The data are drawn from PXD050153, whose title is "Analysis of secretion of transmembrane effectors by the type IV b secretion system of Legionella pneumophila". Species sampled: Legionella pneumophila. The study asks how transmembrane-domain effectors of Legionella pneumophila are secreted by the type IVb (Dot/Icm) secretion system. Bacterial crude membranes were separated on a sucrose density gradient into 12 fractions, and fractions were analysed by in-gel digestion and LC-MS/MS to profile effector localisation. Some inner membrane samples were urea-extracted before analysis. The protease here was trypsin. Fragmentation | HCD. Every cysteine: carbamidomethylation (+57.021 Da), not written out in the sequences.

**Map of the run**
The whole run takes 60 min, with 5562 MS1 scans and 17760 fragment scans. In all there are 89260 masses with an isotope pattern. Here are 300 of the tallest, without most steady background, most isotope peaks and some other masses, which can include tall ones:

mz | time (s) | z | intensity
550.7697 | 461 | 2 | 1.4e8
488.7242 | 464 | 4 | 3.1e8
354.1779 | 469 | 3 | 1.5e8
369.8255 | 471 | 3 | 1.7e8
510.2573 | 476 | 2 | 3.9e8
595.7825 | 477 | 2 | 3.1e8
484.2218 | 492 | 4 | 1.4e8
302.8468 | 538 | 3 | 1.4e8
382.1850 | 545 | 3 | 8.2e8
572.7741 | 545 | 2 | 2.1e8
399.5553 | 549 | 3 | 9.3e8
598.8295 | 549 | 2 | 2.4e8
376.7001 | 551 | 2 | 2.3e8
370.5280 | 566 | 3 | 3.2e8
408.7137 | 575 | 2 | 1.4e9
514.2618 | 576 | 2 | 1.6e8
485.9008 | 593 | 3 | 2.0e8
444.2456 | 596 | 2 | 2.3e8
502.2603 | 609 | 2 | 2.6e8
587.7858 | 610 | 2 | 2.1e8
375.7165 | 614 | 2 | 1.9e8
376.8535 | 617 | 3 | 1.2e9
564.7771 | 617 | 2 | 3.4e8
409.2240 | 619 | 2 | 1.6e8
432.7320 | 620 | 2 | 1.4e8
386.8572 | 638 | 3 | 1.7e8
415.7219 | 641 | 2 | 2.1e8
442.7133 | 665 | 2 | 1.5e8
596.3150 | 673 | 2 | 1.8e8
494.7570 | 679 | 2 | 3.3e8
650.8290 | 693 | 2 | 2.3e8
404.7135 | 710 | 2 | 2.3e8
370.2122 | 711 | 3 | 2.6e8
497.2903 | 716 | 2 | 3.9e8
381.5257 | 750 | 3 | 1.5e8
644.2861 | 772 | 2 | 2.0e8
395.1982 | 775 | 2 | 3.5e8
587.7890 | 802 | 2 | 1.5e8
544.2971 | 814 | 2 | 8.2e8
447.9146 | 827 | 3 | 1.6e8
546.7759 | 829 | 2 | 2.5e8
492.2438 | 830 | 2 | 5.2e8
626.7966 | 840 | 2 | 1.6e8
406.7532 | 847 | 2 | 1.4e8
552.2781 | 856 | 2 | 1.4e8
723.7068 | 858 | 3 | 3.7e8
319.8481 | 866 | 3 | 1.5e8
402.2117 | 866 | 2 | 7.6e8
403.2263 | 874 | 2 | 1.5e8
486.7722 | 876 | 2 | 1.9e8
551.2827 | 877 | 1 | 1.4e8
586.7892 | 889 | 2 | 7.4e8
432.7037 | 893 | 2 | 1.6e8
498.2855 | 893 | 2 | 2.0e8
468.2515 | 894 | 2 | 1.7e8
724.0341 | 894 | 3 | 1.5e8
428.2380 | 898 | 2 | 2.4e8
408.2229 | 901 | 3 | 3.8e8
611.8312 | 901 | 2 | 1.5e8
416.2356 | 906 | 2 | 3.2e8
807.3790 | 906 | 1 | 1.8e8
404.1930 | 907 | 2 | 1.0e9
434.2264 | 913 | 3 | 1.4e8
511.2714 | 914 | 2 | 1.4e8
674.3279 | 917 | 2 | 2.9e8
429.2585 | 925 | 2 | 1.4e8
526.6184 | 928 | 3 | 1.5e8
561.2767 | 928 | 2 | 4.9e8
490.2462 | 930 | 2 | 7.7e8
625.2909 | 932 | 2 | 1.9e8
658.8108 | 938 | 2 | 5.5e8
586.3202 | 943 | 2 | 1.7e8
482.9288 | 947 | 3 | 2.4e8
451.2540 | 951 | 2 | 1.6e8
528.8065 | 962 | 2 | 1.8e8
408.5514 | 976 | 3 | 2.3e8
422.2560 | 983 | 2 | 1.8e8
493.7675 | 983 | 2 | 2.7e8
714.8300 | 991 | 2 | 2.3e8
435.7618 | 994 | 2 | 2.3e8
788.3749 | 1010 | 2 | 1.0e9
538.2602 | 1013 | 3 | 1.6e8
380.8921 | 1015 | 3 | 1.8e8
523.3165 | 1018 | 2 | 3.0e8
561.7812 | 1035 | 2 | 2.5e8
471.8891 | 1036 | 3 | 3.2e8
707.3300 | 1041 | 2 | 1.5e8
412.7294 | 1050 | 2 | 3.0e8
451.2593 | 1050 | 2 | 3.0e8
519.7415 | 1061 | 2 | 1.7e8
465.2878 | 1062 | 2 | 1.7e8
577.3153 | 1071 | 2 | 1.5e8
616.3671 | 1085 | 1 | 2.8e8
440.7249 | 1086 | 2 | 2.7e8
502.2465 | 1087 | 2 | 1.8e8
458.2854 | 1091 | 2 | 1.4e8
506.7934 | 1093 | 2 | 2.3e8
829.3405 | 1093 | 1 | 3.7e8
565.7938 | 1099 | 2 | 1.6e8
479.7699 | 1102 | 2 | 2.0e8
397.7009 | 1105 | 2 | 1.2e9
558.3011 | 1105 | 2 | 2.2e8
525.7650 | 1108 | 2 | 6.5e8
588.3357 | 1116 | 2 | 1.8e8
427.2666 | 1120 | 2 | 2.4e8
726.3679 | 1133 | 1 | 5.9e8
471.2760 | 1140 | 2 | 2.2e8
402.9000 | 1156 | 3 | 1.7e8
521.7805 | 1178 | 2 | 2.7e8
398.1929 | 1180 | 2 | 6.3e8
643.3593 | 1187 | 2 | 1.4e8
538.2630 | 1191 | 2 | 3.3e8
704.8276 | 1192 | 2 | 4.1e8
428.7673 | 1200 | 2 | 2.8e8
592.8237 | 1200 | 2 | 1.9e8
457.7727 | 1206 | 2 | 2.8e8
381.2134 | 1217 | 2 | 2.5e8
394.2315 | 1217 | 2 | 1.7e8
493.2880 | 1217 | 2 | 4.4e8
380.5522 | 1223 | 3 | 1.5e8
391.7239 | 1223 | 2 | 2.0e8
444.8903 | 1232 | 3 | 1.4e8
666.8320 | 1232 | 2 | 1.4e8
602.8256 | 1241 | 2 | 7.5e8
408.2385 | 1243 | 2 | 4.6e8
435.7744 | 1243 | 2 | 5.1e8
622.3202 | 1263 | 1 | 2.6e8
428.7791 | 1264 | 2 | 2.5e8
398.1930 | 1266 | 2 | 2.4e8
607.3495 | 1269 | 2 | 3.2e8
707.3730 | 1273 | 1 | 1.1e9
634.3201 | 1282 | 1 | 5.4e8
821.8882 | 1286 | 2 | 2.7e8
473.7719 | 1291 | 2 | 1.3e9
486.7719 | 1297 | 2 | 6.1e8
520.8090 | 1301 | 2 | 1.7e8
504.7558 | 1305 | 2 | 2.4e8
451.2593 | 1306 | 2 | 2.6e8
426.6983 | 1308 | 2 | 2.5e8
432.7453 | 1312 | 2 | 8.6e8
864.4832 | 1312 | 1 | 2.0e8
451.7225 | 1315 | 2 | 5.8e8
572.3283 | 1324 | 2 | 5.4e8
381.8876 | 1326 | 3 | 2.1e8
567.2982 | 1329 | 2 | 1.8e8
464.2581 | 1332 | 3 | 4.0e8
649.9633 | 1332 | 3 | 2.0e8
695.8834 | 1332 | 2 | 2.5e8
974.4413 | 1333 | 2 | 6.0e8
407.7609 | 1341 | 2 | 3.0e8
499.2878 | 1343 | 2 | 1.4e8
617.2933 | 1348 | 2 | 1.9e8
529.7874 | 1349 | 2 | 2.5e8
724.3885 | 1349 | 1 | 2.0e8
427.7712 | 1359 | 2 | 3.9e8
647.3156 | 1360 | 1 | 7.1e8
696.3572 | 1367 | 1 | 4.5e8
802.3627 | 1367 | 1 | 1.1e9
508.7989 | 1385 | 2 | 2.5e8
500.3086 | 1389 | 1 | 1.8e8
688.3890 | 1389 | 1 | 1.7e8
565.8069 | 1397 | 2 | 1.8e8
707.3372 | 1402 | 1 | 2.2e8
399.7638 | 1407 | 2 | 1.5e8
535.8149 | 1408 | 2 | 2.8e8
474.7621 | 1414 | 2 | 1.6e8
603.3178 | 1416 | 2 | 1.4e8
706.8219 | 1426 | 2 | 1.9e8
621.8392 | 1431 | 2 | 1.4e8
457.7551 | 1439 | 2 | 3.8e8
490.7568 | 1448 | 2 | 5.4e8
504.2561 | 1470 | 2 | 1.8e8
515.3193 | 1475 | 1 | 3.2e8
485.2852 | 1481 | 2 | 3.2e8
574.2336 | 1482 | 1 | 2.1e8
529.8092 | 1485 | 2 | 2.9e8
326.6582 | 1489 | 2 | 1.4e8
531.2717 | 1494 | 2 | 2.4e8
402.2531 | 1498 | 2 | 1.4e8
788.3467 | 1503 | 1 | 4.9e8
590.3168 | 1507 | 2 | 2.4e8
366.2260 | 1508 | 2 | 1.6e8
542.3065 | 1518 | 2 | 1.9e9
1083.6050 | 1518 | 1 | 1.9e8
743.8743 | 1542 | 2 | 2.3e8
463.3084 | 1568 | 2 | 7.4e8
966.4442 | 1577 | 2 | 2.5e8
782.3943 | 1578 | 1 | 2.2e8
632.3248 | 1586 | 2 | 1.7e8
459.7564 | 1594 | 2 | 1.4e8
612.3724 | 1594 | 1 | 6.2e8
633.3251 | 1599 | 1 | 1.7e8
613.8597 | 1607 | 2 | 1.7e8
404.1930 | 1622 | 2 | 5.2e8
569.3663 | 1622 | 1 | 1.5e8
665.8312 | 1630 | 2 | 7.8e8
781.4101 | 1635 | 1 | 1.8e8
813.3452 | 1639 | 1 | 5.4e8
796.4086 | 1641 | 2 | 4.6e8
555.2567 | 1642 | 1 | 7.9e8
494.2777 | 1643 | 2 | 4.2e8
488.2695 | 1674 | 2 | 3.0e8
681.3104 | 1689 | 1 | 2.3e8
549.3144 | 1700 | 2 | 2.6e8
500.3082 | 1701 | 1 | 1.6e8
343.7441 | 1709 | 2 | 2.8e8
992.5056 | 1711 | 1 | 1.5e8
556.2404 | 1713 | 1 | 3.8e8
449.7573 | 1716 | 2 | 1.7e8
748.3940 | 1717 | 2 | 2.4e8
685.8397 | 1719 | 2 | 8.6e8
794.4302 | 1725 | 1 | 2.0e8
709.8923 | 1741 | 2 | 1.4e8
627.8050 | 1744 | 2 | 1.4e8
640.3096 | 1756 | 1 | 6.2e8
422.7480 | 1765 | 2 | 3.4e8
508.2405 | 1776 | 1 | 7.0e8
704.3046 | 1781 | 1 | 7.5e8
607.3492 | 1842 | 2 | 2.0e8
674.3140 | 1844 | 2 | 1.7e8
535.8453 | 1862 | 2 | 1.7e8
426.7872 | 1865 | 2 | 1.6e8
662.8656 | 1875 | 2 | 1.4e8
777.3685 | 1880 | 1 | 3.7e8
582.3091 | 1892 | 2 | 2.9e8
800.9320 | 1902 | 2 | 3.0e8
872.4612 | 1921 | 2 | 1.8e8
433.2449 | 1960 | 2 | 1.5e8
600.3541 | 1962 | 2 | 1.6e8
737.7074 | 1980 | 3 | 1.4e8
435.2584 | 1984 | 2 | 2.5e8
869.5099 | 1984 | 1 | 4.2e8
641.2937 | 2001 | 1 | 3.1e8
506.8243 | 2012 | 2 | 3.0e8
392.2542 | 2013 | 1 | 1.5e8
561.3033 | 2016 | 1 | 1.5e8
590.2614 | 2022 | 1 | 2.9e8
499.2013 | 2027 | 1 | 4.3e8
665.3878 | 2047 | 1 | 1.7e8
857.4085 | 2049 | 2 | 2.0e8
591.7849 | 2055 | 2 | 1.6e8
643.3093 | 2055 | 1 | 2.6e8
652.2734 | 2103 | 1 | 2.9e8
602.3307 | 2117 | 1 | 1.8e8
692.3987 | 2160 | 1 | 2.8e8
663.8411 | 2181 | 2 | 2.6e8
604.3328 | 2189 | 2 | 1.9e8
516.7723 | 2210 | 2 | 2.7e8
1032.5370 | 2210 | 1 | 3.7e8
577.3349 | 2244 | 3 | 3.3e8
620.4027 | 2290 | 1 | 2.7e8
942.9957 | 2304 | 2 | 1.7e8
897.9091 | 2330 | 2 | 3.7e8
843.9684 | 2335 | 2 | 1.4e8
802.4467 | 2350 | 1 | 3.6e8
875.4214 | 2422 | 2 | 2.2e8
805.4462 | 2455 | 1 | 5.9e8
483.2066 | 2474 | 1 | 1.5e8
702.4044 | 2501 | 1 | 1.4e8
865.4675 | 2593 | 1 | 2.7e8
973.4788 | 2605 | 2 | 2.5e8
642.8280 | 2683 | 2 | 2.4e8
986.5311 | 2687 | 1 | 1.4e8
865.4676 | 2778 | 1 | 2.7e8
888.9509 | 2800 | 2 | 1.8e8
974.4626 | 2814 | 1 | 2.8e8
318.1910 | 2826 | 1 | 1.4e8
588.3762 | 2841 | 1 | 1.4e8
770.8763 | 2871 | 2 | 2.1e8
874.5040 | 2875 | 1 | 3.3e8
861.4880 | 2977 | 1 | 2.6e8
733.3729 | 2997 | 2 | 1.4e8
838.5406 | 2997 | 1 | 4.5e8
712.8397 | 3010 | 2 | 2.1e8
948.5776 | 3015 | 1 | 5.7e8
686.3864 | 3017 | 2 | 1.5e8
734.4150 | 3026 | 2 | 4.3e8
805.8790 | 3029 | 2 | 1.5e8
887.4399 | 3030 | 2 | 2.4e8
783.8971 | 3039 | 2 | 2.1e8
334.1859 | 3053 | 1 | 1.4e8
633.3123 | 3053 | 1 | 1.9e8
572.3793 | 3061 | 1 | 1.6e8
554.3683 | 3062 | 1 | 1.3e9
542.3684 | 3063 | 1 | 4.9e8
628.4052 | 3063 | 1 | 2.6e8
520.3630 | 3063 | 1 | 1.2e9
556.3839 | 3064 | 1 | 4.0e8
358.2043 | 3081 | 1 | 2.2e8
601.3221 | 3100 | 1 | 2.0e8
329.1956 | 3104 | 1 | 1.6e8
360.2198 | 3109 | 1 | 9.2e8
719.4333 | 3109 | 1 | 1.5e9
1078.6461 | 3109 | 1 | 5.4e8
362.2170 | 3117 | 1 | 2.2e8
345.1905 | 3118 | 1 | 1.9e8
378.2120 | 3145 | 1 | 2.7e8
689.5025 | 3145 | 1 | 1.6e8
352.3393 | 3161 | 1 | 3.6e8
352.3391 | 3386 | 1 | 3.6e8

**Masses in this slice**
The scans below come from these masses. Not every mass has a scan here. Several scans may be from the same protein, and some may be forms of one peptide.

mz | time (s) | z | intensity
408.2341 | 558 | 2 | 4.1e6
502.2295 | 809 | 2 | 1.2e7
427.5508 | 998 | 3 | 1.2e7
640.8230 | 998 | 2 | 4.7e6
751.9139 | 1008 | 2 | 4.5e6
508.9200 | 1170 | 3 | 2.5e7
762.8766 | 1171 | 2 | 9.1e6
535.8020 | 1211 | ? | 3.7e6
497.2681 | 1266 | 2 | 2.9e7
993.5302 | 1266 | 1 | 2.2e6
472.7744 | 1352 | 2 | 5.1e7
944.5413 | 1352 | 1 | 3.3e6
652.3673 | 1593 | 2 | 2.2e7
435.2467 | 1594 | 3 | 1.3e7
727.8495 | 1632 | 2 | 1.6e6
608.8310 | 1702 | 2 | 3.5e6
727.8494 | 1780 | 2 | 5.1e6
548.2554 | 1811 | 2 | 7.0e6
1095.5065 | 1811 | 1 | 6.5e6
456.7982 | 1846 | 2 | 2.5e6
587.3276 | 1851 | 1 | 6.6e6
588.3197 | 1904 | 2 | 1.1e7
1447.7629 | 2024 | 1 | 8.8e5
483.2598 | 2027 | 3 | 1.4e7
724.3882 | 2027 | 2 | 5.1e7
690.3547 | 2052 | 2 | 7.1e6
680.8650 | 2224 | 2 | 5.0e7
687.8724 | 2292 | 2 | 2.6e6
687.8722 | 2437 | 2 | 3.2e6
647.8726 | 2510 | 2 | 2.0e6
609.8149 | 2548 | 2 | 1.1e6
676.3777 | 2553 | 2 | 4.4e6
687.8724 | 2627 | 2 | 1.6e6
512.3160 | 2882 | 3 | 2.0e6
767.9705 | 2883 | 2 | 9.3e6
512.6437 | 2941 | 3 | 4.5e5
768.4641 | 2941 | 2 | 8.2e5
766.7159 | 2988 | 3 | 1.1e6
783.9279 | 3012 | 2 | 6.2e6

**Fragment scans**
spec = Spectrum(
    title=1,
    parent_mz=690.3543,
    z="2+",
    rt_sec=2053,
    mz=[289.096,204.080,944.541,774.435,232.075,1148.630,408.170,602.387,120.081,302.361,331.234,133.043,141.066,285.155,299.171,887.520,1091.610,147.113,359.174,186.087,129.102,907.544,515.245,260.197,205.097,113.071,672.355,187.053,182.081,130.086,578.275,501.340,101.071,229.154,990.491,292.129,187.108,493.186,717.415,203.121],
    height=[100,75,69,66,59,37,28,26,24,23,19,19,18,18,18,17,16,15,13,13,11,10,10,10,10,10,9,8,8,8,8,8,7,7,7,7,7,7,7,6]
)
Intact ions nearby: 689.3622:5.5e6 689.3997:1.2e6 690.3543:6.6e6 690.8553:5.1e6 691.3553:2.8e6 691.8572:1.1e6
Peaks accounted for:
147.113  y1
260.197  y2
331.234  y3
501.340  y5
602.387  y6
717.415  y7
774.435  y8
887.520  y9
944.541  y10
1091.610  y11
1148.630  y12
232.075  b2
289.096  b3
493.186  b5
129.102  y1-H2O
130.086  y1-NH3
133.043  a1
204.080  a2
205.097  internal GF
120.081  immonium F
Top hit: CAGFGIGDTGIAIK
Conf.: confident, 99%
From: Adenosine monophosphate-protein hydrolase SidD (sidD, Q5ZSQ2)

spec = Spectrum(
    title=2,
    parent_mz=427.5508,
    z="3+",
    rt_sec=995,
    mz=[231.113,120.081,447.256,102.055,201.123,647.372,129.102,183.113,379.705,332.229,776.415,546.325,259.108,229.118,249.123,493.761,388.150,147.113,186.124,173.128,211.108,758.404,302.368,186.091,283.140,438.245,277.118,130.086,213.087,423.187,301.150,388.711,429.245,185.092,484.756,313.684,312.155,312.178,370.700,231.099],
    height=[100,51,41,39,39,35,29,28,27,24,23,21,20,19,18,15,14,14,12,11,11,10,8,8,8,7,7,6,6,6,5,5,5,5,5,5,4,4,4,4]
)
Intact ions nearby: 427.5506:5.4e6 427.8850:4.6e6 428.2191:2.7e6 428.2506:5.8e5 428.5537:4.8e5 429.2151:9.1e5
Peaks accounted for:
147.113  y1
332.229  y3
447.256  y4
546.325  y5
647.372  y6
776.415  y7
388.711  y7^2
438.245  y8^2
277.118  b2
129.102  y1-H2O
130.086  y1-NH3
429.245  y4-H2O
758.404  y7-H2O
379.705  y7-H2O^2
493.761  y9-H2O^2
259.108  b2-H2O
388.150  b3-H2O
102.055  a1
249.123  a2
173.128  internal TV-CO
183.113  internal TV-H2O
186.124  internal GK
201.123  internal TV
211.108  internal EV-H2O
213.087  internal ET-H2O
229.118  internal EV
231.099  internal ET
301.150  internal DGK
120.081  immonium F
Top hit: EFEVETVDGKK
Conf.: confident, 99%
From: Adenosine monophosphate-protein hydrolase SidD (sidD, Q5ZSQ2)

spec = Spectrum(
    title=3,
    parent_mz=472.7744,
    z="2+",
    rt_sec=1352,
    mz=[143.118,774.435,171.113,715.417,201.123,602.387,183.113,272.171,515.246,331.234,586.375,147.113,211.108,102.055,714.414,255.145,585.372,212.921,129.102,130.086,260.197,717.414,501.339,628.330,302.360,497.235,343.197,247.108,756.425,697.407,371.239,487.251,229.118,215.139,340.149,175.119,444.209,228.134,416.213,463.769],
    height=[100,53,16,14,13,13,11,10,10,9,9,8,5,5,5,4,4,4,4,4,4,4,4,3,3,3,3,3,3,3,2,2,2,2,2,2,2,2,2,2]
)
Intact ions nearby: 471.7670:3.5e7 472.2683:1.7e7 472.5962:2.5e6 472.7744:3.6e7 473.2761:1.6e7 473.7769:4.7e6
Compared with scan 1, this peptide measures about 435.16 Da lighter. Shared peaks include that scan's y1, y2, y3, y5, y6, y7 and y8.
Peaks accounted for:
147.113  y1
260.197  y2
331.234  y3
501.339  y5
602.387  y6
717.414  y7
774.435  y8
171.113  b2
228.134  b3
444.209  b5
129.102  y1-H2O
130.086  y1-NH3
756.425  y8-H2O
143.118  a2
416.213  a5
463.769  parent-H2O^2
343.197  internal TGIA
Top hit: GIGDTGIAIK
Conf.: confident, 99%
From: Adenosine monophosphate-protein hydrolase SidD (sidD, Q5ZSQ2)

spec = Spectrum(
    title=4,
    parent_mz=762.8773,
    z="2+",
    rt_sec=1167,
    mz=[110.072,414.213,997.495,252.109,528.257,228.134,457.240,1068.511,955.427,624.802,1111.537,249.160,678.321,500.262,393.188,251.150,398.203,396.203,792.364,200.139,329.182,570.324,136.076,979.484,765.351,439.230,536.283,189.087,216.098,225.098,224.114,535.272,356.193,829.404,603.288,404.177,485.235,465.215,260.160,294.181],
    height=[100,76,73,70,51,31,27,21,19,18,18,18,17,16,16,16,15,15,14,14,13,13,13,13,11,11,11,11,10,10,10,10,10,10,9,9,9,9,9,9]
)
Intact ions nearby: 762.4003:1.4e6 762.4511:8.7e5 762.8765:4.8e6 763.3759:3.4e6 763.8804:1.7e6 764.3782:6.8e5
Peaks accounted for:
457.240  y4
570.324  y5
829.404  y8
997.495  y10
1111.537  y11
624.802  y12^2
414.213  b3
528.257  b4
955.427  b9
1068.511  b10
603.288  b11^2
439.230  y4-H2O
979.484  y10-H2O
396.203  b3-H2O
249.160  a2
500.262  a4
189.087  internal ST
216.098  internal AGS
224.114  internal HN-CO
225.098  internal HS
251.150  internal IH
252.109  internal HN
110.072  immonium H
136.076  immonium Y
Top hit: YIHNPAGSDIHSTL
Conf.: confident, 99%
From: Adenosine monophosphate-protein hydrolase SidD (sidD, Q5ZSQ2)

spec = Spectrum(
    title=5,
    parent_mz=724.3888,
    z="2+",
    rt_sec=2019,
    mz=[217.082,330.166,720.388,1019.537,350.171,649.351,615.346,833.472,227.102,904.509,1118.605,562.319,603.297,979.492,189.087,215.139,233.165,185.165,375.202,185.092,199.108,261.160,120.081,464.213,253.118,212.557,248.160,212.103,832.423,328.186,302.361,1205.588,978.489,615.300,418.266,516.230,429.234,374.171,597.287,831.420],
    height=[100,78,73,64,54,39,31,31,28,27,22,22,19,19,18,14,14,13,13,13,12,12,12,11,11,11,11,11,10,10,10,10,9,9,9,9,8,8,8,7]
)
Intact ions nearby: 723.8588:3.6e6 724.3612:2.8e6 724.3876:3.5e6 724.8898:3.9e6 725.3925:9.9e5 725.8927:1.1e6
Peaks accounted for:
248.160  y2
418.266  y4
562.319  y6
649.351  y7
720.388  y8
833.472  y9
904.509  y10
1019.537  y11
1118.605  y12
217.082  b2
330.166  b3
429.234  b4
615.300  b6
597.287  b6-H2O
189.087  a2
215.139  internal LT
328.186  internal LVD
Top hit: SELVDAIASGSGLTK
Conf.: confident, 99%
From: HU family DNA-binding protein (C3928_09350, A0A131NB36)

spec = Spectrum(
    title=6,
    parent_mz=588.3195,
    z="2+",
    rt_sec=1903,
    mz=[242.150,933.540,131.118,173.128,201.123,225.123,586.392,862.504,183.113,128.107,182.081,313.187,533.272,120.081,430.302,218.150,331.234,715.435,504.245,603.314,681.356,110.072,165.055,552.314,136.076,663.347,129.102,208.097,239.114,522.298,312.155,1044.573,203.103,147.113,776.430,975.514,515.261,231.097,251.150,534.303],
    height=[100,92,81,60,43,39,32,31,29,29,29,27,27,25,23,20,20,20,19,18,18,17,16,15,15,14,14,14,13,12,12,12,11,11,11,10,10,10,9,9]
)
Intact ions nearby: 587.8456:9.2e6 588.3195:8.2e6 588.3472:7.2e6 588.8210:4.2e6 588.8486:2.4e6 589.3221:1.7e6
Peaks accounted for:
182.081  y1
533.272  y4
975.514  y8
201.123  b2
515.261  y4-H2O
183.113  b2-H2O
312.155  b3-H2O
173.128  a2
110.072  immonium H
136.076  immonium Y
Top hit: VTESLIHTIY
Conf.: likely, 75%
From: Adenosine monophosphate-protein hydrolase SidD (sidD, Q5ZSQ2), if the peptide is right

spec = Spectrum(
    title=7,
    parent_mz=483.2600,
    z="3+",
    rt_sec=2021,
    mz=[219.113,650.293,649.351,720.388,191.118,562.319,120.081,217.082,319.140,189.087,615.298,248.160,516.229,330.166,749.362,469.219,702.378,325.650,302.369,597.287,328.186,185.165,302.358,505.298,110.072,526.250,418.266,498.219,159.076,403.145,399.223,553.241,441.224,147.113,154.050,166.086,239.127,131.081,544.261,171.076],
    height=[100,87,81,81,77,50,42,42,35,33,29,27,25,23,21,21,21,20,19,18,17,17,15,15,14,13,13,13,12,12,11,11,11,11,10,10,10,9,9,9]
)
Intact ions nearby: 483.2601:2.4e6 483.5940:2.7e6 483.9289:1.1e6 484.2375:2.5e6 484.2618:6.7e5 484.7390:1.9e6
Same neutral mass as scan 5, at another charge and at about the same time. The peaks in common include that scan's b2, b3, b6, y2, y4, y6, y7 and y8.
Peaks accounted for:
147.113  y1
248.160  y2
418.266  y4
505.298  y5
562.319  y6
649.351  y7
720.388  y8
217.082  b2
330.166  b3
544.261  b5
615.298  b6
702.378  y8-H2O
526.250  b5-H2O
597.287  b6-H2O
189.087  a2
131.081  internal AS-CO
159.076  internal AS
328.186  internal LVD
399.223  internal LVDA
Top hit: SELVDAIASGSGLTK
Conf.: confident, 99%
From: HU family DNA-binding protein (C3928_09350, A0A131NB36)

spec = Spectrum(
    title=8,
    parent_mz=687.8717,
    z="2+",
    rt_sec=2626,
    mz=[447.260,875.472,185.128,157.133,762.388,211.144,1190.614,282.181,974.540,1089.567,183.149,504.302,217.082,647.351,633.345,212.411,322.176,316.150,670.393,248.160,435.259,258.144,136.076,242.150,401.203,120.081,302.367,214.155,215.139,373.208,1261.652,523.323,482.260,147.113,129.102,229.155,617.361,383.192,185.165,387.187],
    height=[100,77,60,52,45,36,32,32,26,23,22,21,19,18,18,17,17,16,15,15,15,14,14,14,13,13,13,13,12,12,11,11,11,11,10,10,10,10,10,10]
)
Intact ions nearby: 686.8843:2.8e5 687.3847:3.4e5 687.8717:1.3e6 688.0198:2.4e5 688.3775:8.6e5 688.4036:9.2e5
Peaks accounted for:
147.113  y1
248.160  y2
504.302  y4
633.345  y5
762.388  y6
875.472  y7
974.540  y8
1089.567  y9
1190.614  y10
1261.652  y11
185.128  b2
401.203  b4
129.102  y1-H2O
373.208  y3-H2O
383.192  b4-H2O
482.260  b5-H2O
157.133  a2
217.082  internal TD
316.150  internal TDV
387.187  internal ATDV
Top hit: LATDVIEELE[Methyl]TK
Conf.: probable, 90%
From: Adenosine monophosphate-protein hydrolase SidD (sidD, Q5ZSQ2)

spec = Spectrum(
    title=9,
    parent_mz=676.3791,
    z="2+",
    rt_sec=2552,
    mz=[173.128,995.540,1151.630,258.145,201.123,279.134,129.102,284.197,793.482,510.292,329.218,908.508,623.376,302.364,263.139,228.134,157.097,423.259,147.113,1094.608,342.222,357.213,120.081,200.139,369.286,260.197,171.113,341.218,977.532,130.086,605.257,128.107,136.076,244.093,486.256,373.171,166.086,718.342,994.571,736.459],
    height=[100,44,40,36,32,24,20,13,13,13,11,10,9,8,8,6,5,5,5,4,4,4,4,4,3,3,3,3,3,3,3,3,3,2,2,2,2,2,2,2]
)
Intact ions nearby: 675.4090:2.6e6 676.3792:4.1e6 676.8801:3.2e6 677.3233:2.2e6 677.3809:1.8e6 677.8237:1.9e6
Peaks accounted for:
147.113  y1
260.197  y2
423.259  y3
510.292  y4
623.376  y5
736.459  y6
793.482  y7
908.508  y8
995.540  y9
1094.608  y10
1151.630  y11
201.123  b2
258.145  b3
357.213  b4
129.102  y1-H2O
130.086  y1-NH3
977.532  y9-H2O
173.128  a2
329.218  a4
157.097  internal GV
171.113  internal IG
284.197  internal GLL
373.171  internal SDGL
136.076  immonium Y
Top hit: SIGVSDGLLSYIK
Conf.: confident, 99%
From: Adenosine monophosphate-protein hydrolase SidD (sidD, Q5ZSQ2)

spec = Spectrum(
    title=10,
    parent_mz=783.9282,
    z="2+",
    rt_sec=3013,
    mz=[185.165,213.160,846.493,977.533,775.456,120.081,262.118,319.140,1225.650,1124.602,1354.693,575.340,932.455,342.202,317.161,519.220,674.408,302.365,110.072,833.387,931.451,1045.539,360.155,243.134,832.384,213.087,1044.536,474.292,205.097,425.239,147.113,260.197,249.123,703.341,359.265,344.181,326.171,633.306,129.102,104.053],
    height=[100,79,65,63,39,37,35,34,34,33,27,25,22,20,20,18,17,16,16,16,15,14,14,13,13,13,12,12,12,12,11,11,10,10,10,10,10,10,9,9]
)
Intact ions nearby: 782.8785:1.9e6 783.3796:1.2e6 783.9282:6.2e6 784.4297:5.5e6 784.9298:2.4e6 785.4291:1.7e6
Peaks accounted for:
147.113  y1
260.197  y2
359.265  y3
474.292  y4
575.340  y5
674.408  y6
775.456  y7
846.493  y8
977.533  y9
1124.602  y10
1225.650  y11
1354.693  y12
213.160  b2
342.202  b3
129.102  y1-H2O
425.239  b4-H2O
703.341  b6-H2O
185.165  a2
243.134  internal LE
249.123  internal TF
326.171  internal LET-H2O
344.181  internal LET
104.053  immonium M
120.081  immonium F
Top hit: VLETFMATVTDVLK
Conf.: confident, 99%
From: HU family DNA-binding protein (C3928_09350, A0A131NB36)

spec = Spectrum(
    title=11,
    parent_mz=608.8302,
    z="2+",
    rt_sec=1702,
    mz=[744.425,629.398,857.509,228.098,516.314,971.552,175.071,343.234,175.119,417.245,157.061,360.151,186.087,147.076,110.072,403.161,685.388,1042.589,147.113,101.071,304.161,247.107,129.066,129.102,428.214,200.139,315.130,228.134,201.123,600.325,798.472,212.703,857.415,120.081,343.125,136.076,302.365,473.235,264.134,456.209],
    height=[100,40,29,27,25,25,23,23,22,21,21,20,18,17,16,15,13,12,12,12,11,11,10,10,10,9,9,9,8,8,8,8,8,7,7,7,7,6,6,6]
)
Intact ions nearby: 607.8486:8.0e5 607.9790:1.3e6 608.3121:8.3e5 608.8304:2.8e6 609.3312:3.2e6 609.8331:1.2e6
Peaks accounted for:
175.119  y1
304.161  y2
417.245  y3
516.314  y4
629.398  y5
744.425  y6
857.509  y7
971.552  y8
1042.589  y9
175.071  b2
360.151  b4
473.235  b5
157.061  b2-H2O
228.098  b3-H2O
343.125  b4-NH3
456.209  b5-NH3
147.076  a2
186.087  internal AN
200.139  internal NI-CO
228.134  internal NI
Top hit: SSANIDLVIER
Conf.: confident, 99%
From: Adenosine monophosphate-protein hydrolase SidD (sidD, Q5ZSQ2)

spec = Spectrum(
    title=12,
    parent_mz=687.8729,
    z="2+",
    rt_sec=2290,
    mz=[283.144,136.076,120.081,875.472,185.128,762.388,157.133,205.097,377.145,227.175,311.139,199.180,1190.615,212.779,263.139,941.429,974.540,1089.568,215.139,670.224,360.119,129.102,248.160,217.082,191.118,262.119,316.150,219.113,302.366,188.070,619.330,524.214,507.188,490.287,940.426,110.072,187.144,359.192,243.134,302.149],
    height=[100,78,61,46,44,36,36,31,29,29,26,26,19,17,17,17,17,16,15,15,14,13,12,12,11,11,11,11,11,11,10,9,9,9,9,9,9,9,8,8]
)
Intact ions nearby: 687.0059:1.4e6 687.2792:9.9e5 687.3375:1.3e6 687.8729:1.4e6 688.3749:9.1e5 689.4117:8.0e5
Same precursor as scan 8, but 6 min earlier. A modification may sit on another residue here, which would move the fragments between the two sites. Recurring here: scan 8's b2, y2, y6, y7, y8, y9 and y10.
Peaks accounted for:
248.160  y2
490.287  y4
619.330  y5
762.388  y6
875.472  y7
974.540  y8
1089.568  y9
1190.615  y10
185.128  b2
129.102  y1-H2O
359.192  y3-H2O
157.133  a2
316.150  internal TDV
Top hit: LATDVIE[Methyl]ELETK
Conf.: probable, 85%
From: Adenosine monophosphate-protein hydrolase SidD (sidD, Q5ZSQ2)

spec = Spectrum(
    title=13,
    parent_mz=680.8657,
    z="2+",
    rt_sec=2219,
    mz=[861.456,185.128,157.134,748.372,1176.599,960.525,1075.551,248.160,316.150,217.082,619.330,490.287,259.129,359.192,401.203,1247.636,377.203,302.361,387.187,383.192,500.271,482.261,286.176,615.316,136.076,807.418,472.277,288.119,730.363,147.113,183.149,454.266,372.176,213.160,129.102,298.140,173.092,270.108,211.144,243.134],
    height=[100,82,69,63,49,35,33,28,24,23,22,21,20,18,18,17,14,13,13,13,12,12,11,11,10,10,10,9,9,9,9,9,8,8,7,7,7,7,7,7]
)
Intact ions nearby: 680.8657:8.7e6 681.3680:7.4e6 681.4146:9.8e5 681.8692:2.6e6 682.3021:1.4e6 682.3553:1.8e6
Relative to scan 8, this peptide measures about 14.01 Da lighter. Recurring here: scan 8's b2, b4, y1 and y2. Shifted by that mass: scan 8's y4 to 490.287, y5 to 619.330, y6 to 748.372, y7 to 861.456, y8 to 960.525.
Peaks accounted for:
147.113  y1
248.160  y2
377.203  y3
490.287  y4
619.330  y5
748.372  y6
861.456  y7
960.525  y8
1075.551  y9
1176.599  y10
1247.636  y11
185.128  b2
286.176  b3
401.203  b4
500.271  b5
129.102  y1-H2O
359.192  y3-H2O
472.277  y4-H2O
730.363  y6-H2O
615.316  y11-H2O^2
383.192  b4-H2O
482.261  b5-H2O
157.134  a2
173.092  internal AT
213.160  internal VI
217.082  internal TD
243.134  internal IE
270.108  internal ATD-H2O
288.119  internal ATD
298.140  internal TDV-H2O
316.150  internal TDV
372.176  internal IEE
387.187  internal ATDV
Top hit: LATDVIEELETK
Conf.: confident, 99%
From: Adenosine monophosphate-protein hydrolase SidD (sidD, Q5ZSQ2)

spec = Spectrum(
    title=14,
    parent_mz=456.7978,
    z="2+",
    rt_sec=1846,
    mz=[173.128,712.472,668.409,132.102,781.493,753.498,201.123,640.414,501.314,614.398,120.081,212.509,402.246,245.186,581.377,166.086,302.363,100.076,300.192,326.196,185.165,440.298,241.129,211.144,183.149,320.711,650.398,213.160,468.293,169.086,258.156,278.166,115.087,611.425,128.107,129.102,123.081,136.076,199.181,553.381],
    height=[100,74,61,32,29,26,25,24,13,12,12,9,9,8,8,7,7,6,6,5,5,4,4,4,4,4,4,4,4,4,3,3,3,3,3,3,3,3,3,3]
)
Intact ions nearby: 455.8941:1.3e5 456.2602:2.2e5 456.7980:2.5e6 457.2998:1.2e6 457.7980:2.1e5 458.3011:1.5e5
Peaks accounted for:
132.102  y1
245.186  y2
611.425  y5
712.472  y6
201.123  b2
278.166  b5^2
668.409  b6
781.493  b7
650.398  b6-H2O
326.196  b6-NH3^2
173.128  a2
640.414  a6
753.498  a7
183.149  internal PI-CO
211.144  internal PI
258.156  internal TR
468.293  internal ITRP
Top hit: SITRPIIL
Conf.: confident, 98%
From: Lpg2505 family Dot/Icm T4SS effector (JBJ86_15715, A0AAN5PMI9)

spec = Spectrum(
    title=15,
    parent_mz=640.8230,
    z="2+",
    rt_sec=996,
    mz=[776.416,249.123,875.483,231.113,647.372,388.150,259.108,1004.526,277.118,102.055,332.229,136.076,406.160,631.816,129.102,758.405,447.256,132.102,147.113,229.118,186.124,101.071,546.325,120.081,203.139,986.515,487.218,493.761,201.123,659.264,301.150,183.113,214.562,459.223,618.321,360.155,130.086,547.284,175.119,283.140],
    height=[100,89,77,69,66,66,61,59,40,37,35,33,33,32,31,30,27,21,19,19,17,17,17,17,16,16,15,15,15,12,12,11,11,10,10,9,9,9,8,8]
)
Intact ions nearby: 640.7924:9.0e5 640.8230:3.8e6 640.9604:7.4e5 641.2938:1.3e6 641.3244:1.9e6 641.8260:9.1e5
The same neutral mass as scan 2, at another charge and at about the same time. The peaks in common include scan 2's b2, y1, y3, y4, y5, y6 and y7.
Peaks accounted for:
147.113  y1
332.229  y3
447.256  y4
546.325  y5
647.372  y6
776.416  y7
875.483  y8
1004.526  y9
277.118  b2
406.160  b3
129.102  y1-H2O
130.086  y1-NH3
758.405  y7-H2O
986.515  y9-H2O
493.761  y9-H2O^2
259.108  b2-H2O
388.150  b3-H2O
487.218  b4-H2O
102.055  a1
249.123  a2
631.816  parent-H2O^2
183.113  internal TV-H2O
186.124  internal GK
201.123  internal TV
229.118  internal EV
301.150  internal DGK
120.081  immonium F
Top hit: EFEVETVDGKK
Conf.: confident, 99%
From: Adenosine monophosphate-protein hydrolase SidD (sidD, Q5ZSQ2)

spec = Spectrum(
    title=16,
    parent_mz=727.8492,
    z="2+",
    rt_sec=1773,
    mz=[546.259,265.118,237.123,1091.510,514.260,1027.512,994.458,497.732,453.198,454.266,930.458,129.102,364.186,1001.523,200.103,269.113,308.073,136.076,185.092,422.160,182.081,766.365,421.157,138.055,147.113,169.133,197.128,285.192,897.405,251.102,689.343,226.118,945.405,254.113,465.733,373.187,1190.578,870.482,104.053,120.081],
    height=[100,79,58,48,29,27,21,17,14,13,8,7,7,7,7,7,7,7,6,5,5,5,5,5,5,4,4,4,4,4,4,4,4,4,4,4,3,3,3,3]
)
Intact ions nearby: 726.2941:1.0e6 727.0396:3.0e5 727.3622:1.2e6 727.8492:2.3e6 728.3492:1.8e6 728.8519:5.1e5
Peaks accounted for:
147.113  y1
766.365  y6
897.405  y7
994.458  y8
497.732  y8^2
1091.510  y9
546.259  y9^2
1190.578  y10
265.118  b2
364.186  b3
129.102  y1-H2O
930.458  y8-CH4SO
465.733  y8-CH4SO^2
1027.512  y9-CH4SO
514.260  y9-CH4SO^2
237.123  a2
169.133  internal VP-CO
197.128  internal VP
104.053  immonium M
136.076  immonium Y
Top hit: TYVPPMLEM[Oxidation]TEK
Conf.: confident, 98%
From: Adenosine monophosphate-protein hydrolase SidD (sidD, Q5ZSQ2)

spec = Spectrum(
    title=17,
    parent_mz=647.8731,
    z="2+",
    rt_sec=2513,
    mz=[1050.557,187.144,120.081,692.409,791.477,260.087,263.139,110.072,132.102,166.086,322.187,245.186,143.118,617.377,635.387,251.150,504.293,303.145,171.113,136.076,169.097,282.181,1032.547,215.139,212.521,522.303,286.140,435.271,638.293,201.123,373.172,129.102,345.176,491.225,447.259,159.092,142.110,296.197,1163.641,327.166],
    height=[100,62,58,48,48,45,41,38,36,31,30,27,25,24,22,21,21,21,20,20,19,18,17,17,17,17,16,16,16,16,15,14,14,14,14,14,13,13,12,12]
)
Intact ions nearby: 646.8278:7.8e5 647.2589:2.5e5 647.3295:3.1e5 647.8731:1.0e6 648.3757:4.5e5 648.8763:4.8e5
Peaks accounted for:
132.102  y1
245.186  y2
251.150  b2
322.187  b3
435.271  b4
522.303  b5
635.387  b6
692.409  b7
791.477  b8
1050.557  b11
1163.641  b12
504.293  b5-H2O
617.377  b6-H2O
1032.547  b11-H2O
143.118  internal IG-CO
171.113  internal IG
201.123  internal LS
260.087  internal SDG
286.140  internal DGL
373.172  internal SDGL
110.072  immonium H
Top hit: IHALSIGVSDGLL
Conf.: confident, 99%
From: Adenosine monophosphate-protein hydrolase SidD (sidD, Q5ZSQ2)

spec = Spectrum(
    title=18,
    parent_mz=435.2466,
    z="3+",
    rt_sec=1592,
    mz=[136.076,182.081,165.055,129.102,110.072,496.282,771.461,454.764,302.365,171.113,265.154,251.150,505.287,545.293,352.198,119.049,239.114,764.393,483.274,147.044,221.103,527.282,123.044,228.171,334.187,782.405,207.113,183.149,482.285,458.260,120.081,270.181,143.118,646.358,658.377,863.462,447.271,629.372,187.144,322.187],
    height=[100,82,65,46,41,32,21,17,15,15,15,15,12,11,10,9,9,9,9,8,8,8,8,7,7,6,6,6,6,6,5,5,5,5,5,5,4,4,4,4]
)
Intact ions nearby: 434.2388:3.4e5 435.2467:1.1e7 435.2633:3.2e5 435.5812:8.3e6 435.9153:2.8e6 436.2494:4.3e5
Peaks accounted for:
182.081  y1
646.358  y5
228.171  b2
458.260  b4
545.293  b5
658.377  b6
771.461  b7
454.764  b8^2
505.287  b9^2
527.282  b5-H2O
496.282  b9-H2O^2
221.103  internal HT-H2O
239.114  internal HT
251.150  internal IH
334.187  internal IHT-H2O
352.198  internal IHT
110.072  immonium H
136.076  immonium Y
Top hit: KVTESLIHTIY
Conf.: confident, 99%
From: Adenosine monophosphate-protein hydrolase SidD (sidD, Q5ZSQ2)

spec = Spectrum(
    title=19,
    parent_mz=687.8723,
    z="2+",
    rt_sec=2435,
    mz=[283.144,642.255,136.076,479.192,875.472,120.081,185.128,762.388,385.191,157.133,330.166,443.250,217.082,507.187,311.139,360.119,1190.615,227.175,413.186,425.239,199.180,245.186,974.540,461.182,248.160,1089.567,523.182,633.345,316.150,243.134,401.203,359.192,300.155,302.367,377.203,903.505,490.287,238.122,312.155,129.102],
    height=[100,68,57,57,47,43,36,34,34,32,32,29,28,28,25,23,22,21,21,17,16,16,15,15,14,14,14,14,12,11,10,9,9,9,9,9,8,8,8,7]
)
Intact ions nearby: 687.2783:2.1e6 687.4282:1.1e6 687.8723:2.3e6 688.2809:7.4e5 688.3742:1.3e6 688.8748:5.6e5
The same precursor as scan 8, but 3 min earlier. A modification may sit on another residue here, which would move the fragments between the two sites. Shared peaks include scan 8's b4, y2, y5, y6, y7, y8, y9 and y10.
Peaks accounted for:
248.160  y2
377.203  y3
490.287  y4
633.345  y5
762.388  y6
875.472  y7
974.540  y8
1089.567  y9
1190.615  y10
185.128  b2
401.203  b4
129.102  y1-H2O
359.192  y3-H2O
157.133  a2
316.150  internal TDV
Top hit: LATDVIEE[Methyl]LETK
Conf.: probable, 85%
From: Adenosine monophosphate-protein hydrolase SidD (sidD, Q5ZSQ2)

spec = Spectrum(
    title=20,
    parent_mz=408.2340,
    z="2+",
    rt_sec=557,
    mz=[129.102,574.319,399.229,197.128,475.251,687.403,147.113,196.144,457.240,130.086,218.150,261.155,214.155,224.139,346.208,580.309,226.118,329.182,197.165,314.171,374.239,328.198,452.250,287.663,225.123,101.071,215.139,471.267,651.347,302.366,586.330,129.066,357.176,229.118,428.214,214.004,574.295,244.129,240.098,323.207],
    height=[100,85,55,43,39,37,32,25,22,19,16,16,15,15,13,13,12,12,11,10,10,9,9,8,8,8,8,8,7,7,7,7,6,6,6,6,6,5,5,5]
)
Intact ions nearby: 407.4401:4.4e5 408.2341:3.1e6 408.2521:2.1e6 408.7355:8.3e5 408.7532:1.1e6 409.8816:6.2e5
Peaks accounted for:
147.113  y1
218.150  y2
346.208  y3
475.251  y4
574.319  y5
287.663  y5^2
687.403  y6
129.102  y1-H2O
130.086  y1-NH3
328.198  y3-H2O
329.182  y3-NH3
457.240  y4-H2O
224.139  b2-H2O
225.123  b2-NH3
323.207  b3-H2O
452.250  b4-H2O
580.309  b5-H2O
651.347  b6-H2O
101.071  a1
214.155  a2
399.229  parent-H2O^2
229.118  internal VE
357.176  internal VEQ
428.214  internal VEQA
Top hit: QLVEQAK
Conf.: confident, 99%
From: Adenosine monophosphate-protein hydrolase SidD (sidD, Q5ZSQ2)

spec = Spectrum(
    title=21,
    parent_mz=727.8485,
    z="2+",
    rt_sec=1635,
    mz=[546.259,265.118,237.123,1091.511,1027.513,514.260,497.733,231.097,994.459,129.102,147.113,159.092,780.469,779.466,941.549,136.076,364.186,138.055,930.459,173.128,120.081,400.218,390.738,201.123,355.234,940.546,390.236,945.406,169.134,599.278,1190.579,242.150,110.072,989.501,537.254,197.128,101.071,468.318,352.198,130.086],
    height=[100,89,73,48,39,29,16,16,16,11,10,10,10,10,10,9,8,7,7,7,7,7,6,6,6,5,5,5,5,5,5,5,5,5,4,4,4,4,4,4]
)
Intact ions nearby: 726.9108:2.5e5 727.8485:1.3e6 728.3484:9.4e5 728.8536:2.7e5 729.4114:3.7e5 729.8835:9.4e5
Peaks accounted for:
147.113  y1
994.459  y8
497.733  y8^2
1091.511  y9
546.259  y9^2
1190.579  y10
265.118  b2
364.186  b3
129.102  y1-H2O
130.086  y1-NH3
930.459  y8-CH4SO
1027.513  y9-CH4SO
514.260  y9-CH4SO^2
537.254  y9-H2O^2
237.123  a2
169.134  internal VP-CO
197.128  internal VP
231.097  internal TE
136.076  immonium Y
Top hit: TYVPPMLEM[Oxidation]TEK
Conf.: possible, 45%
Other possibilities: TYVPPM[Oxidation]LEMTEK, unlikely, 25%
The fragments leave the site open.
From: Adenosine monophosphate-protein hydrolase SidD (sidD, Q5ZSQ2), if the peptide is right

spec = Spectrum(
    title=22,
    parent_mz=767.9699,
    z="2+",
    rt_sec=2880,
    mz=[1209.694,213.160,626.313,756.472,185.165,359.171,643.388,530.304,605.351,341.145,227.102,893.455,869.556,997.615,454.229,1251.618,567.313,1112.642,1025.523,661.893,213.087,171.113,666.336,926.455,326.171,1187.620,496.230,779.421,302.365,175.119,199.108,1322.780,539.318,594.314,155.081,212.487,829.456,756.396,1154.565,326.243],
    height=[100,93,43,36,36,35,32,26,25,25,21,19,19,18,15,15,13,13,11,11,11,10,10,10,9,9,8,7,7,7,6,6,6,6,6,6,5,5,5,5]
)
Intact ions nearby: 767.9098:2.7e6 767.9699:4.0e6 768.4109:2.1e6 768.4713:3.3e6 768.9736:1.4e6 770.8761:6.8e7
Peaks accounted for:
175.119  y1
530.304  y4
643.388  y5
756.472  y6
869.556  y7
997.615  y8
1112.642  y9
1209.694  y10
605.351  y10^2
1322.780  y11
661.893  y11^2
213.160  b2
326.243  b3
185.165  a2
213.087  internal PD
326.171  internal IPD
341.145  internal PDQ
454.229  internal IPDQ
567.313  internal PDQLL
Top hit: LVIPDQLLINQLR
Conf.: confident, 99%
From: Adenosine monophosphate-protein hydrolase SidD (sidD, Q5ZSQ2)

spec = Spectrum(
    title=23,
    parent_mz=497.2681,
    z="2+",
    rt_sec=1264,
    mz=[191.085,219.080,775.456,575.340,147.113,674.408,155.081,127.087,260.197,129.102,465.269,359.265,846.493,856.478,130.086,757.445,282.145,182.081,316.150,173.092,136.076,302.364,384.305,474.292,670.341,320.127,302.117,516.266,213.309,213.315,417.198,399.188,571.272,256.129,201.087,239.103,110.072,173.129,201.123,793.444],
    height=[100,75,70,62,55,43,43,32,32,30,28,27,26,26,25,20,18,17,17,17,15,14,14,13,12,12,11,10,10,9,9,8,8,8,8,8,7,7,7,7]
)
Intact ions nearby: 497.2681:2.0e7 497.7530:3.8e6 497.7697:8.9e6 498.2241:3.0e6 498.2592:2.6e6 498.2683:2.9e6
Compared with scan 10, this peptide measures about 573.32 Da lighter. Shared peaks include scan 10's y1, y2, y3, y4, y5, y6, y7 and y8.
Peaks accounted for:
147.113  y1
260.197  y2
359.265  y3
474.292  y4
575.340  y5
674.408  y6
775.456  y7
846.493  y8
219.080  b2
320.127  b3
129.102  y1-H2O
130.086  y1-NH3
757.445  y7-H2O
155.081  b2-CH4SO
256.129  b3-CH4SO
302.117  b3-H2O
571.272  b6-CH4SO
670.341  b7-CH4SO
191.085  a2
465.269  parent-CH4SO^2
173.092  internal AT
173.129  internal TV-CO
201.123  internal TV
316.150  internal VTD
417.198  internal TVTD
Top hit: M[Oxidation]ATVTDVLK
Conf.: confident, 99%
From: HU family DNA-binding protein (C3928_09350, A0A131NB36)

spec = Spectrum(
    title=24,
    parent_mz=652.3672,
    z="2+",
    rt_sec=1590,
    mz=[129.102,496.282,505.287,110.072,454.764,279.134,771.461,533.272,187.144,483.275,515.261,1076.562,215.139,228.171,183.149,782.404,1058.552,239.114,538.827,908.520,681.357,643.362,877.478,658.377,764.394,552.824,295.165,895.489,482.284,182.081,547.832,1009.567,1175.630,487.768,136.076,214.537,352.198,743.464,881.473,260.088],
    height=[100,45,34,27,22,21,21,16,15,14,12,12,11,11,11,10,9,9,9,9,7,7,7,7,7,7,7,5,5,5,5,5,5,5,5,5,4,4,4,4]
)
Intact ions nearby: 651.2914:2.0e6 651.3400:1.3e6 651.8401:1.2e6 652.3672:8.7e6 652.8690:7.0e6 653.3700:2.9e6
Same neutral mass as scan 18, at another charge and at about the same time. Shared peaks include scan 18's b2, b6, b7, b8^2, b9^2 and y1.
Peaks accounted for:
182.081  y1
295.165  y2
533.272  y4
1076.562  y9
1175.630  y10
228.171  b2
658.377  b6
771.461  b7
908.520  b8
454.764  b8^2
1009.567  b9
505.287  b9^2
515.261  y4-H2O
1058.552  y9-H2O
496.282  b9-H2O^2
552.824  b10-H2O^2
743.464  a7
643.362  parent-H2O^2
187.144  internal TI-CO
215.139  internal TI
239.114  internal HT
352.198  internal IHT
110.072  immonium H
136.076  immonium Y
Top hit: KVTESLIHTIY
Conf.: confident, 99%
From: Adenosine monophosphate-protein hydrolase SidD (sidD, Q5ZSQ2)

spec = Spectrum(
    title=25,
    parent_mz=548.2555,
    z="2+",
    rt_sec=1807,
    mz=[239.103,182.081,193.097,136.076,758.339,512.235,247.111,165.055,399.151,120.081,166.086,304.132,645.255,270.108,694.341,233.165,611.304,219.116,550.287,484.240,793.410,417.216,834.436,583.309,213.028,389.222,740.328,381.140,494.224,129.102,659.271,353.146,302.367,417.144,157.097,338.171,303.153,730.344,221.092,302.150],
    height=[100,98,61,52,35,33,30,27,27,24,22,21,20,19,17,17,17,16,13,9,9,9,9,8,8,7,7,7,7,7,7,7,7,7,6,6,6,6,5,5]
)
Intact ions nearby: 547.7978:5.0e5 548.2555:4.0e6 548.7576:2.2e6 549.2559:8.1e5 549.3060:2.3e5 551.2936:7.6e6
Peaks accounted for:
182.081  y1
239.103  y2
338.171  y3
247.111  b2
645.255  b6
758.339  b7
221.092  y2-H2O
694.341  b7-CH4SO
740.328  b7-H2O
793.410  b8-CH4SO
219.116  a2
730.344  a7
129.102  internal VG-CO
157.097  internal VG
270.108  internal PGD
399.151  internal PGDE
417.144  internal M[Oxidation]PGD
512.235  internal PGDEL
611.304  internal PGDELV
136.076  immonium Y
Top hit: VM[Oxidation]PGDELVGY
Conf.: confident, 99%
From: Adenosine monophosphate-protein hydrolase SidD (sidD, Q5ZSQ2)

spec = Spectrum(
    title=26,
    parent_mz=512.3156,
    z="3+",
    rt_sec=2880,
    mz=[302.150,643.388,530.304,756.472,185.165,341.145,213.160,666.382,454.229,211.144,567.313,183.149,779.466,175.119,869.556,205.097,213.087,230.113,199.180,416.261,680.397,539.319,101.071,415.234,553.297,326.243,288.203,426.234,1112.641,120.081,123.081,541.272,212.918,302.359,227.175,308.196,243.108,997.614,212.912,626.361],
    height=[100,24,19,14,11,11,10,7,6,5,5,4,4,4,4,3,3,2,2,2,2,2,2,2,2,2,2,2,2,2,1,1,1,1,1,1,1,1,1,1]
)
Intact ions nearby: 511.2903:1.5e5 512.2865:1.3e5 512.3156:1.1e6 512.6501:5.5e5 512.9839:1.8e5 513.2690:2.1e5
The same neutral mass as scan 22, in a different charge state and at about the same time. Shared peaks include scan 22's b3, y1, y4, y5, y6, y7, y8 and y9.
Peaks accounted for:
175.119  y1
288.203  y2
416.261  y3
530.304  y4
643.388  y5
756.472  y6
869.556  y7
997.614  y8
1112.641  y9
213.160  b2
326.243  b3
666.382  b6
779.466  b7
626.361  y5-NH3
185.165  a2
341.145  internal PDQ
454.229  internal IPDQ
567.313  internal PDQLL
680.397  internal PDQLLI
101.071  immonium Q
Top hit: LVIPDQLLINQLR
Conf.: confident, 99%
From: Adenosine monophosphate-protein hydrolase SidD (sidD, Q5ZSQ2)

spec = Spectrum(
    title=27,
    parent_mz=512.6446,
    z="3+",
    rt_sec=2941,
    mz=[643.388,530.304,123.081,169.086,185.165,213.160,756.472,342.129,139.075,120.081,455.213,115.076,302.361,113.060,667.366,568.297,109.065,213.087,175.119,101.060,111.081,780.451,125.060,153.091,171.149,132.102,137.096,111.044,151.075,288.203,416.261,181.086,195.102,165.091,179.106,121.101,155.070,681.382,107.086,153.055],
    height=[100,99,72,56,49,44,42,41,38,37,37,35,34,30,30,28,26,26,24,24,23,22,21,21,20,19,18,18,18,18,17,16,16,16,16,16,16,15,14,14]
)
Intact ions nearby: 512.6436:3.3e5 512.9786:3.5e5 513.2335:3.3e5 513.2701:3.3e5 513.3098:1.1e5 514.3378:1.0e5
Relative to scan 22, the neutral mass is about 0.99 Da heavier. Shared peaks include scan 22's b2, y1, y4, y5 and y6.
Peaks accounted for:
175.119  y1
288.203  y2
416.261  y3
530.304  y4
643.388  y5
756.472  y6
213.160  b2
667.366  b6
780.451  b7
185.165  a2
342.129  internal PDQ[Deamidated]
455.213  internal IPDQ[Deamidated]
568.297  internal PDQ[Deamidated]LL
681.382  internal PDQ[Deamidated]LLI
Top hit: LVIPDQ[Deamidated]LLINQLR
Conf.: probable, 95%
From: Adenosine monophosphate-protein hydrolase SidD (sidD, Q5ZSQ2)

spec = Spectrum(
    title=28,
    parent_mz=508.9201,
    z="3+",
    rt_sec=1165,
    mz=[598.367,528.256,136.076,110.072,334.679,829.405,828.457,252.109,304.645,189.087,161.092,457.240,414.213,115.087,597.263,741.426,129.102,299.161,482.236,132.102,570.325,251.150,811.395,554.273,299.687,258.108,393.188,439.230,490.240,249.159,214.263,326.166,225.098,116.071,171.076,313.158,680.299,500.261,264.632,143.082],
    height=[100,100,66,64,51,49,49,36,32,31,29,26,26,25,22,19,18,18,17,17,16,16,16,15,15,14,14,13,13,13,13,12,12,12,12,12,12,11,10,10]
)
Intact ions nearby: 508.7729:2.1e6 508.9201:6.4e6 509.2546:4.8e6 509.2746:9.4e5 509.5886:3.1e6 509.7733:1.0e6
Same neutral mass as scan 4, in a different charge state and at about the same time. Recurring here: that scan's b3, b4, y4, y5 and y8.
Peaks accounted for:
132.102  y1
457.240  y4
570.325  y5
829.405  y8
414.213  b3
528.256  b4
264.632  b4^2
313.158  b5^2
439.230  y4-H2O
811.395  y8-H2O
490.240  y10-H2O^2
304.645  b5-NH3^2
249.159  a2
500.261  a4
161.092  internal ST-CO
171.076  internal ST-H2O
189.087  internal ST
225.098  internal HS
251.150  internal IH
252.109  internal HN
110.072  immonium H
136.076  immonium Y
Top hit: YIHNPAGSDIHSTL
Conf.: confident, 99%
From: Adenosine monophosphate-protein hydrolase SidD (sidD, Q5ZSQ2)

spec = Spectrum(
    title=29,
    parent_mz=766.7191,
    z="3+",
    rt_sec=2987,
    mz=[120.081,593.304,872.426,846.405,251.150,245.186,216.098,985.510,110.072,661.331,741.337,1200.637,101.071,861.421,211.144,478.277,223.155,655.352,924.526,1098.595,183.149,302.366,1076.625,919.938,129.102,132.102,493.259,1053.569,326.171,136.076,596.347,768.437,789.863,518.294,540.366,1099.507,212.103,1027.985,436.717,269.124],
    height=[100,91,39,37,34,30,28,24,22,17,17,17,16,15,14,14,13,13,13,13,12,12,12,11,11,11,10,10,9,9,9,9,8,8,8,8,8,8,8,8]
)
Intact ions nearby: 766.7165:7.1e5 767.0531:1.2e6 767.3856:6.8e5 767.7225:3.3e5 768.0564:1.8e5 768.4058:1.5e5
Peaks accounted for:
132.102  y1
245.186  y2
251.150  b2
478.277  b4
593.304  b5
861.421  b8
741.337  b13^2
789.863  b14^2
846.405  b15^2
919.938  b16^2
223.155  a2
183.149  internal PL-CO
211.144  internal PL
216.098  internal SQ
269.124  internal PGN
326.171  internal LDP
101.071  immonium Q
110.072  immonium H
120.081  immonium F
Top hit: HLNLDPGNFDDKDPLFSQLL
Conf.: confident, 99%
From: Adenosine monophosphate-protein hydrolase SidD (sidD, Q5ZSQ2)

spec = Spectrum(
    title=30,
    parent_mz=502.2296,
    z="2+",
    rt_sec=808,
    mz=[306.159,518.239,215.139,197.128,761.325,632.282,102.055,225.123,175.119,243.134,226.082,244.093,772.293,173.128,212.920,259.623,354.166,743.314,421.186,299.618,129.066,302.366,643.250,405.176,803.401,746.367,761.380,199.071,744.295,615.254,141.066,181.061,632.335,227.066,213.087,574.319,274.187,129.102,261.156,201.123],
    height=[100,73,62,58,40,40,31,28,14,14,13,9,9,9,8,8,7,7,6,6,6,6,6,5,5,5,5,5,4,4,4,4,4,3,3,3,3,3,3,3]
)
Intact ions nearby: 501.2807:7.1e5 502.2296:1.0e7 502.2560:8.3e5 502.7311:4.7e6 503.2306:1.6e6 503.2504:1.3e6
Peaks accounted for:
175.119  y1
306.159  y2
421.186  y3
518.239  y4
259.623  y4^2
632.282  y5
761.325  y6
243.134  b2
615.254  y5-NH3
743.314  y6-H2O
744.295  y6-NH3
225.123  b2-H2O
354.166  b3-H2O
102.055  a1
215.139  a2
213.087  internal PD
226.082  internal EN-H2O
244.093  internal EN
Top hit: ELENPDMR
Conf.: confident, 99%
From: Adenosine monophosphate-protein hydrolase SidD (sidD, Q5ZSQ2)

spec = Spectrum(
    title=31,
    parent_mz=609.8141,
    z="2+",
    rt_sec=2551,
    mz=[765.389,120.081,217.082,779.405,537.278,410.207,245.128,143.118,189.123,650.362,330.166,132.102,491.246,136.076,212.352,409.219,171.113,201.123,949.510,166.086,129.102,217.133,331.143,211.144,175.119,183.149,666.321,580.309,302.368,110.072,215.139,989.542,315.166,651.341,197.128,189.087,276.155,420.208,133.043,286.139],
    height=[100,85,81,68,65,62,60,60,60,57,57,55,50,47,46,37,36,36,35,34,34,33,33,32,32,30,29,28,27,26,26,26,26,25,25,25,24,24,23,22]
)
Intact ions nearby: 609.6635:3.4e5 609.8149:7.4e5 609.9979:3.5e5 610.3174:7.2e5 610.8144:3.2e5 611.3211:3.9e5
Compared with scan 7, the neutral mass is about 229.14 Da lighter. The peaks in common include scan 7's b2 and b3. Moved by the same mass: scan 7's y4 to 189.123 (y2 here), y5 to 276.155 (y3 here), y7 to 420.208 (y5 here), y8 to 491.246 (y6 here).
Peaks accounted for:
132.102  y1
189.123  y2
276.155  y3
420.208  y5
491.246  y6
217.082  b2
330.166  b3
171.113  y2-H2O
315.166  y4-H2O
189.087  a2
286.139  internal VDA
Top hit: SELVDAIASGSGL
Conf.: confident, 99%
From: HU family DNA-binding protein (C3928_09350, A0A131NB36)

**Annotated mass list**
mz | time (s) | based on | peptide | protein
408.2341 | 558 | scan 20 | QLVEQAK | sidD
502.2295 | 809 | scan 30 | ELENPDMR | sidD
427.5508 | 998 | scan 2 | EFEVETVDGKK | sidD
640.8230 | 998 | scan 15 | EFEVETVDGKK | sidD
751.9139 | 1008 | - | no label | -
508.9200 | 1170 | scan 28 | YIHNPAGSDIHSTL | sidD
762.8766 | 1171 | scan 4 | YIHNPAGSDIHSTL | sidD
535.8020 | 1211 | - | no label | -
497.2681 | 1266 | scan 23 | M[Oxidation]ATVTDVLK | HU family DNA-binding protein (A0A131NB36)
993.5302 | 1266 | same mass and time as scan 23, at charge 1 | M[Oxidation]ATVTDVLK | HU family DNA-binding protein (A0A131NB36)
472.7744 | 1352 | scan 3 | GIGDTGIAIK | sidD
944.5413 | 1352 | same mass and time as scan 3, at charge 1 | GIGDTGIAIK | sidD
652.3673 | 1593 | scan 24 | KVTESLIHTIY | sidD
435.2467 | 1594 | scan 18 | KVTESLIHTIY | sidD
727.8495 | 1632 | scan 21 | TYVPPMLEM[Oxidation]TEK (only a guess) | sidD, if the peptide is right
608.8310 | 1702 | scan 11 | SSANIDLVIER | sidD
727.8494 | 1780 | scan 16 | TYVPPMLEM[Oxidation]TEK | sidD
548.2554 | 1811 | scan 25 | VM[Oxidation]PGDELVGY | sidD
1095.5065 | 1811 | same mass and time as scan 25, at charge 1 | VM[Oxidation]PGDELVGY | sidD
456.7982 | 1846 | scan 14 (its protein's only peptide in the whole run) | SITRPIIL | Lpg2505 family Dot/Icm T4SS effector (A0AAN5PMI9) (rests on one peptide)
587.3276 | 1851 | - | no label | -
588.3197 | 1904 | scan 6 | VTESLIHTIY (uncertain) | sidD, if the peptide is right
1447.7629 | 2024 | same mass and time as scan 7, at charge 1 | SELVDAIASGSGLTK | HU family DNA-binding protein (A0A131NB36)
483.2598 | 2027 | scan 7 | SELVDAIASGSGLTK | HU family DNA-binding protein (A0A131NB36)
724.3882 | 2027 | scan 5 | SELVDAIASGSGLTK | HU family DNA-binding protein (A0A131NB36)
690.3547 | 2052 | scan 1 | CAGFGIGDTGIAIK | sidD
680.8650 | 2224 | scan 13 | LATDVIEELETK | sidD
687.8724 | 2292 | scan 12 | LATDVIE[Methyl]ELETK | sidD
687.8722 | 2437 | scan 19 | LATDVIEE[Methyl]LETK | sidD
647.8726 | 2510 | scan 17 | IHALSIGVSDGLL | sidD
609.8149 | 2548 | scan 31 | SELVDAIASGSGL | HU family DNA-binding protein (A0A131NB36)
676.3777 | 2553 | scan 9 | SIGVSDGLLSYIK | sidD
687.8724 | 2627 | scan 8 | LATDVIEELE[Methyl]TK | sidD
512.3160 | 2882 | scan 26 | LVIPDQLLINQLR | sidD
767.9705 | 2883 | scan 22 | LVIPDQLLINQLR | sidD
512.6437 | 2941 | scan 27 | LVIPDQ[Deamidated]LLINQLR | sidD
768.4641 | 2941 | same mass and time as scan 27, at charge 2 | LVIPDQ[Deamidated]LLINQLR | sidD
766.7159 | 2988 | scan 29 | HLNLDPGNFDDKDPLFSQLL | sidD
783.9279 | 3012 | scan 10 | VLETFMATVTDVLK | HU family DNA-binding protein (A0A131NB36)

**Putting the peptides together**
- Scans 1, 2, 3, 4, 8, 9, 11, 12, 13, 15, 16, 17, 18, 19, 20, 22, 24, 25, 26, 27, 28, 29 and 30: 15 peptides of Adenosine monophosphate-protein hydrolase SidD (sidD, Q5ZSQ2). These scans cover residues 147-157, 185-198, 224-234, 242-274, 282-301, 310-316, 333-362, 447-454, 461-472 and 476-489 of its 507 residues. Scans 6 and 21 may belong here too.
- Scans 5, 7, 10, 23 and 31: 4 peptides of HU family DNA-binding protein (C3928_09350, A0A131NB36). These scans cover residues 12-26 and 32-45 of its 100 residues.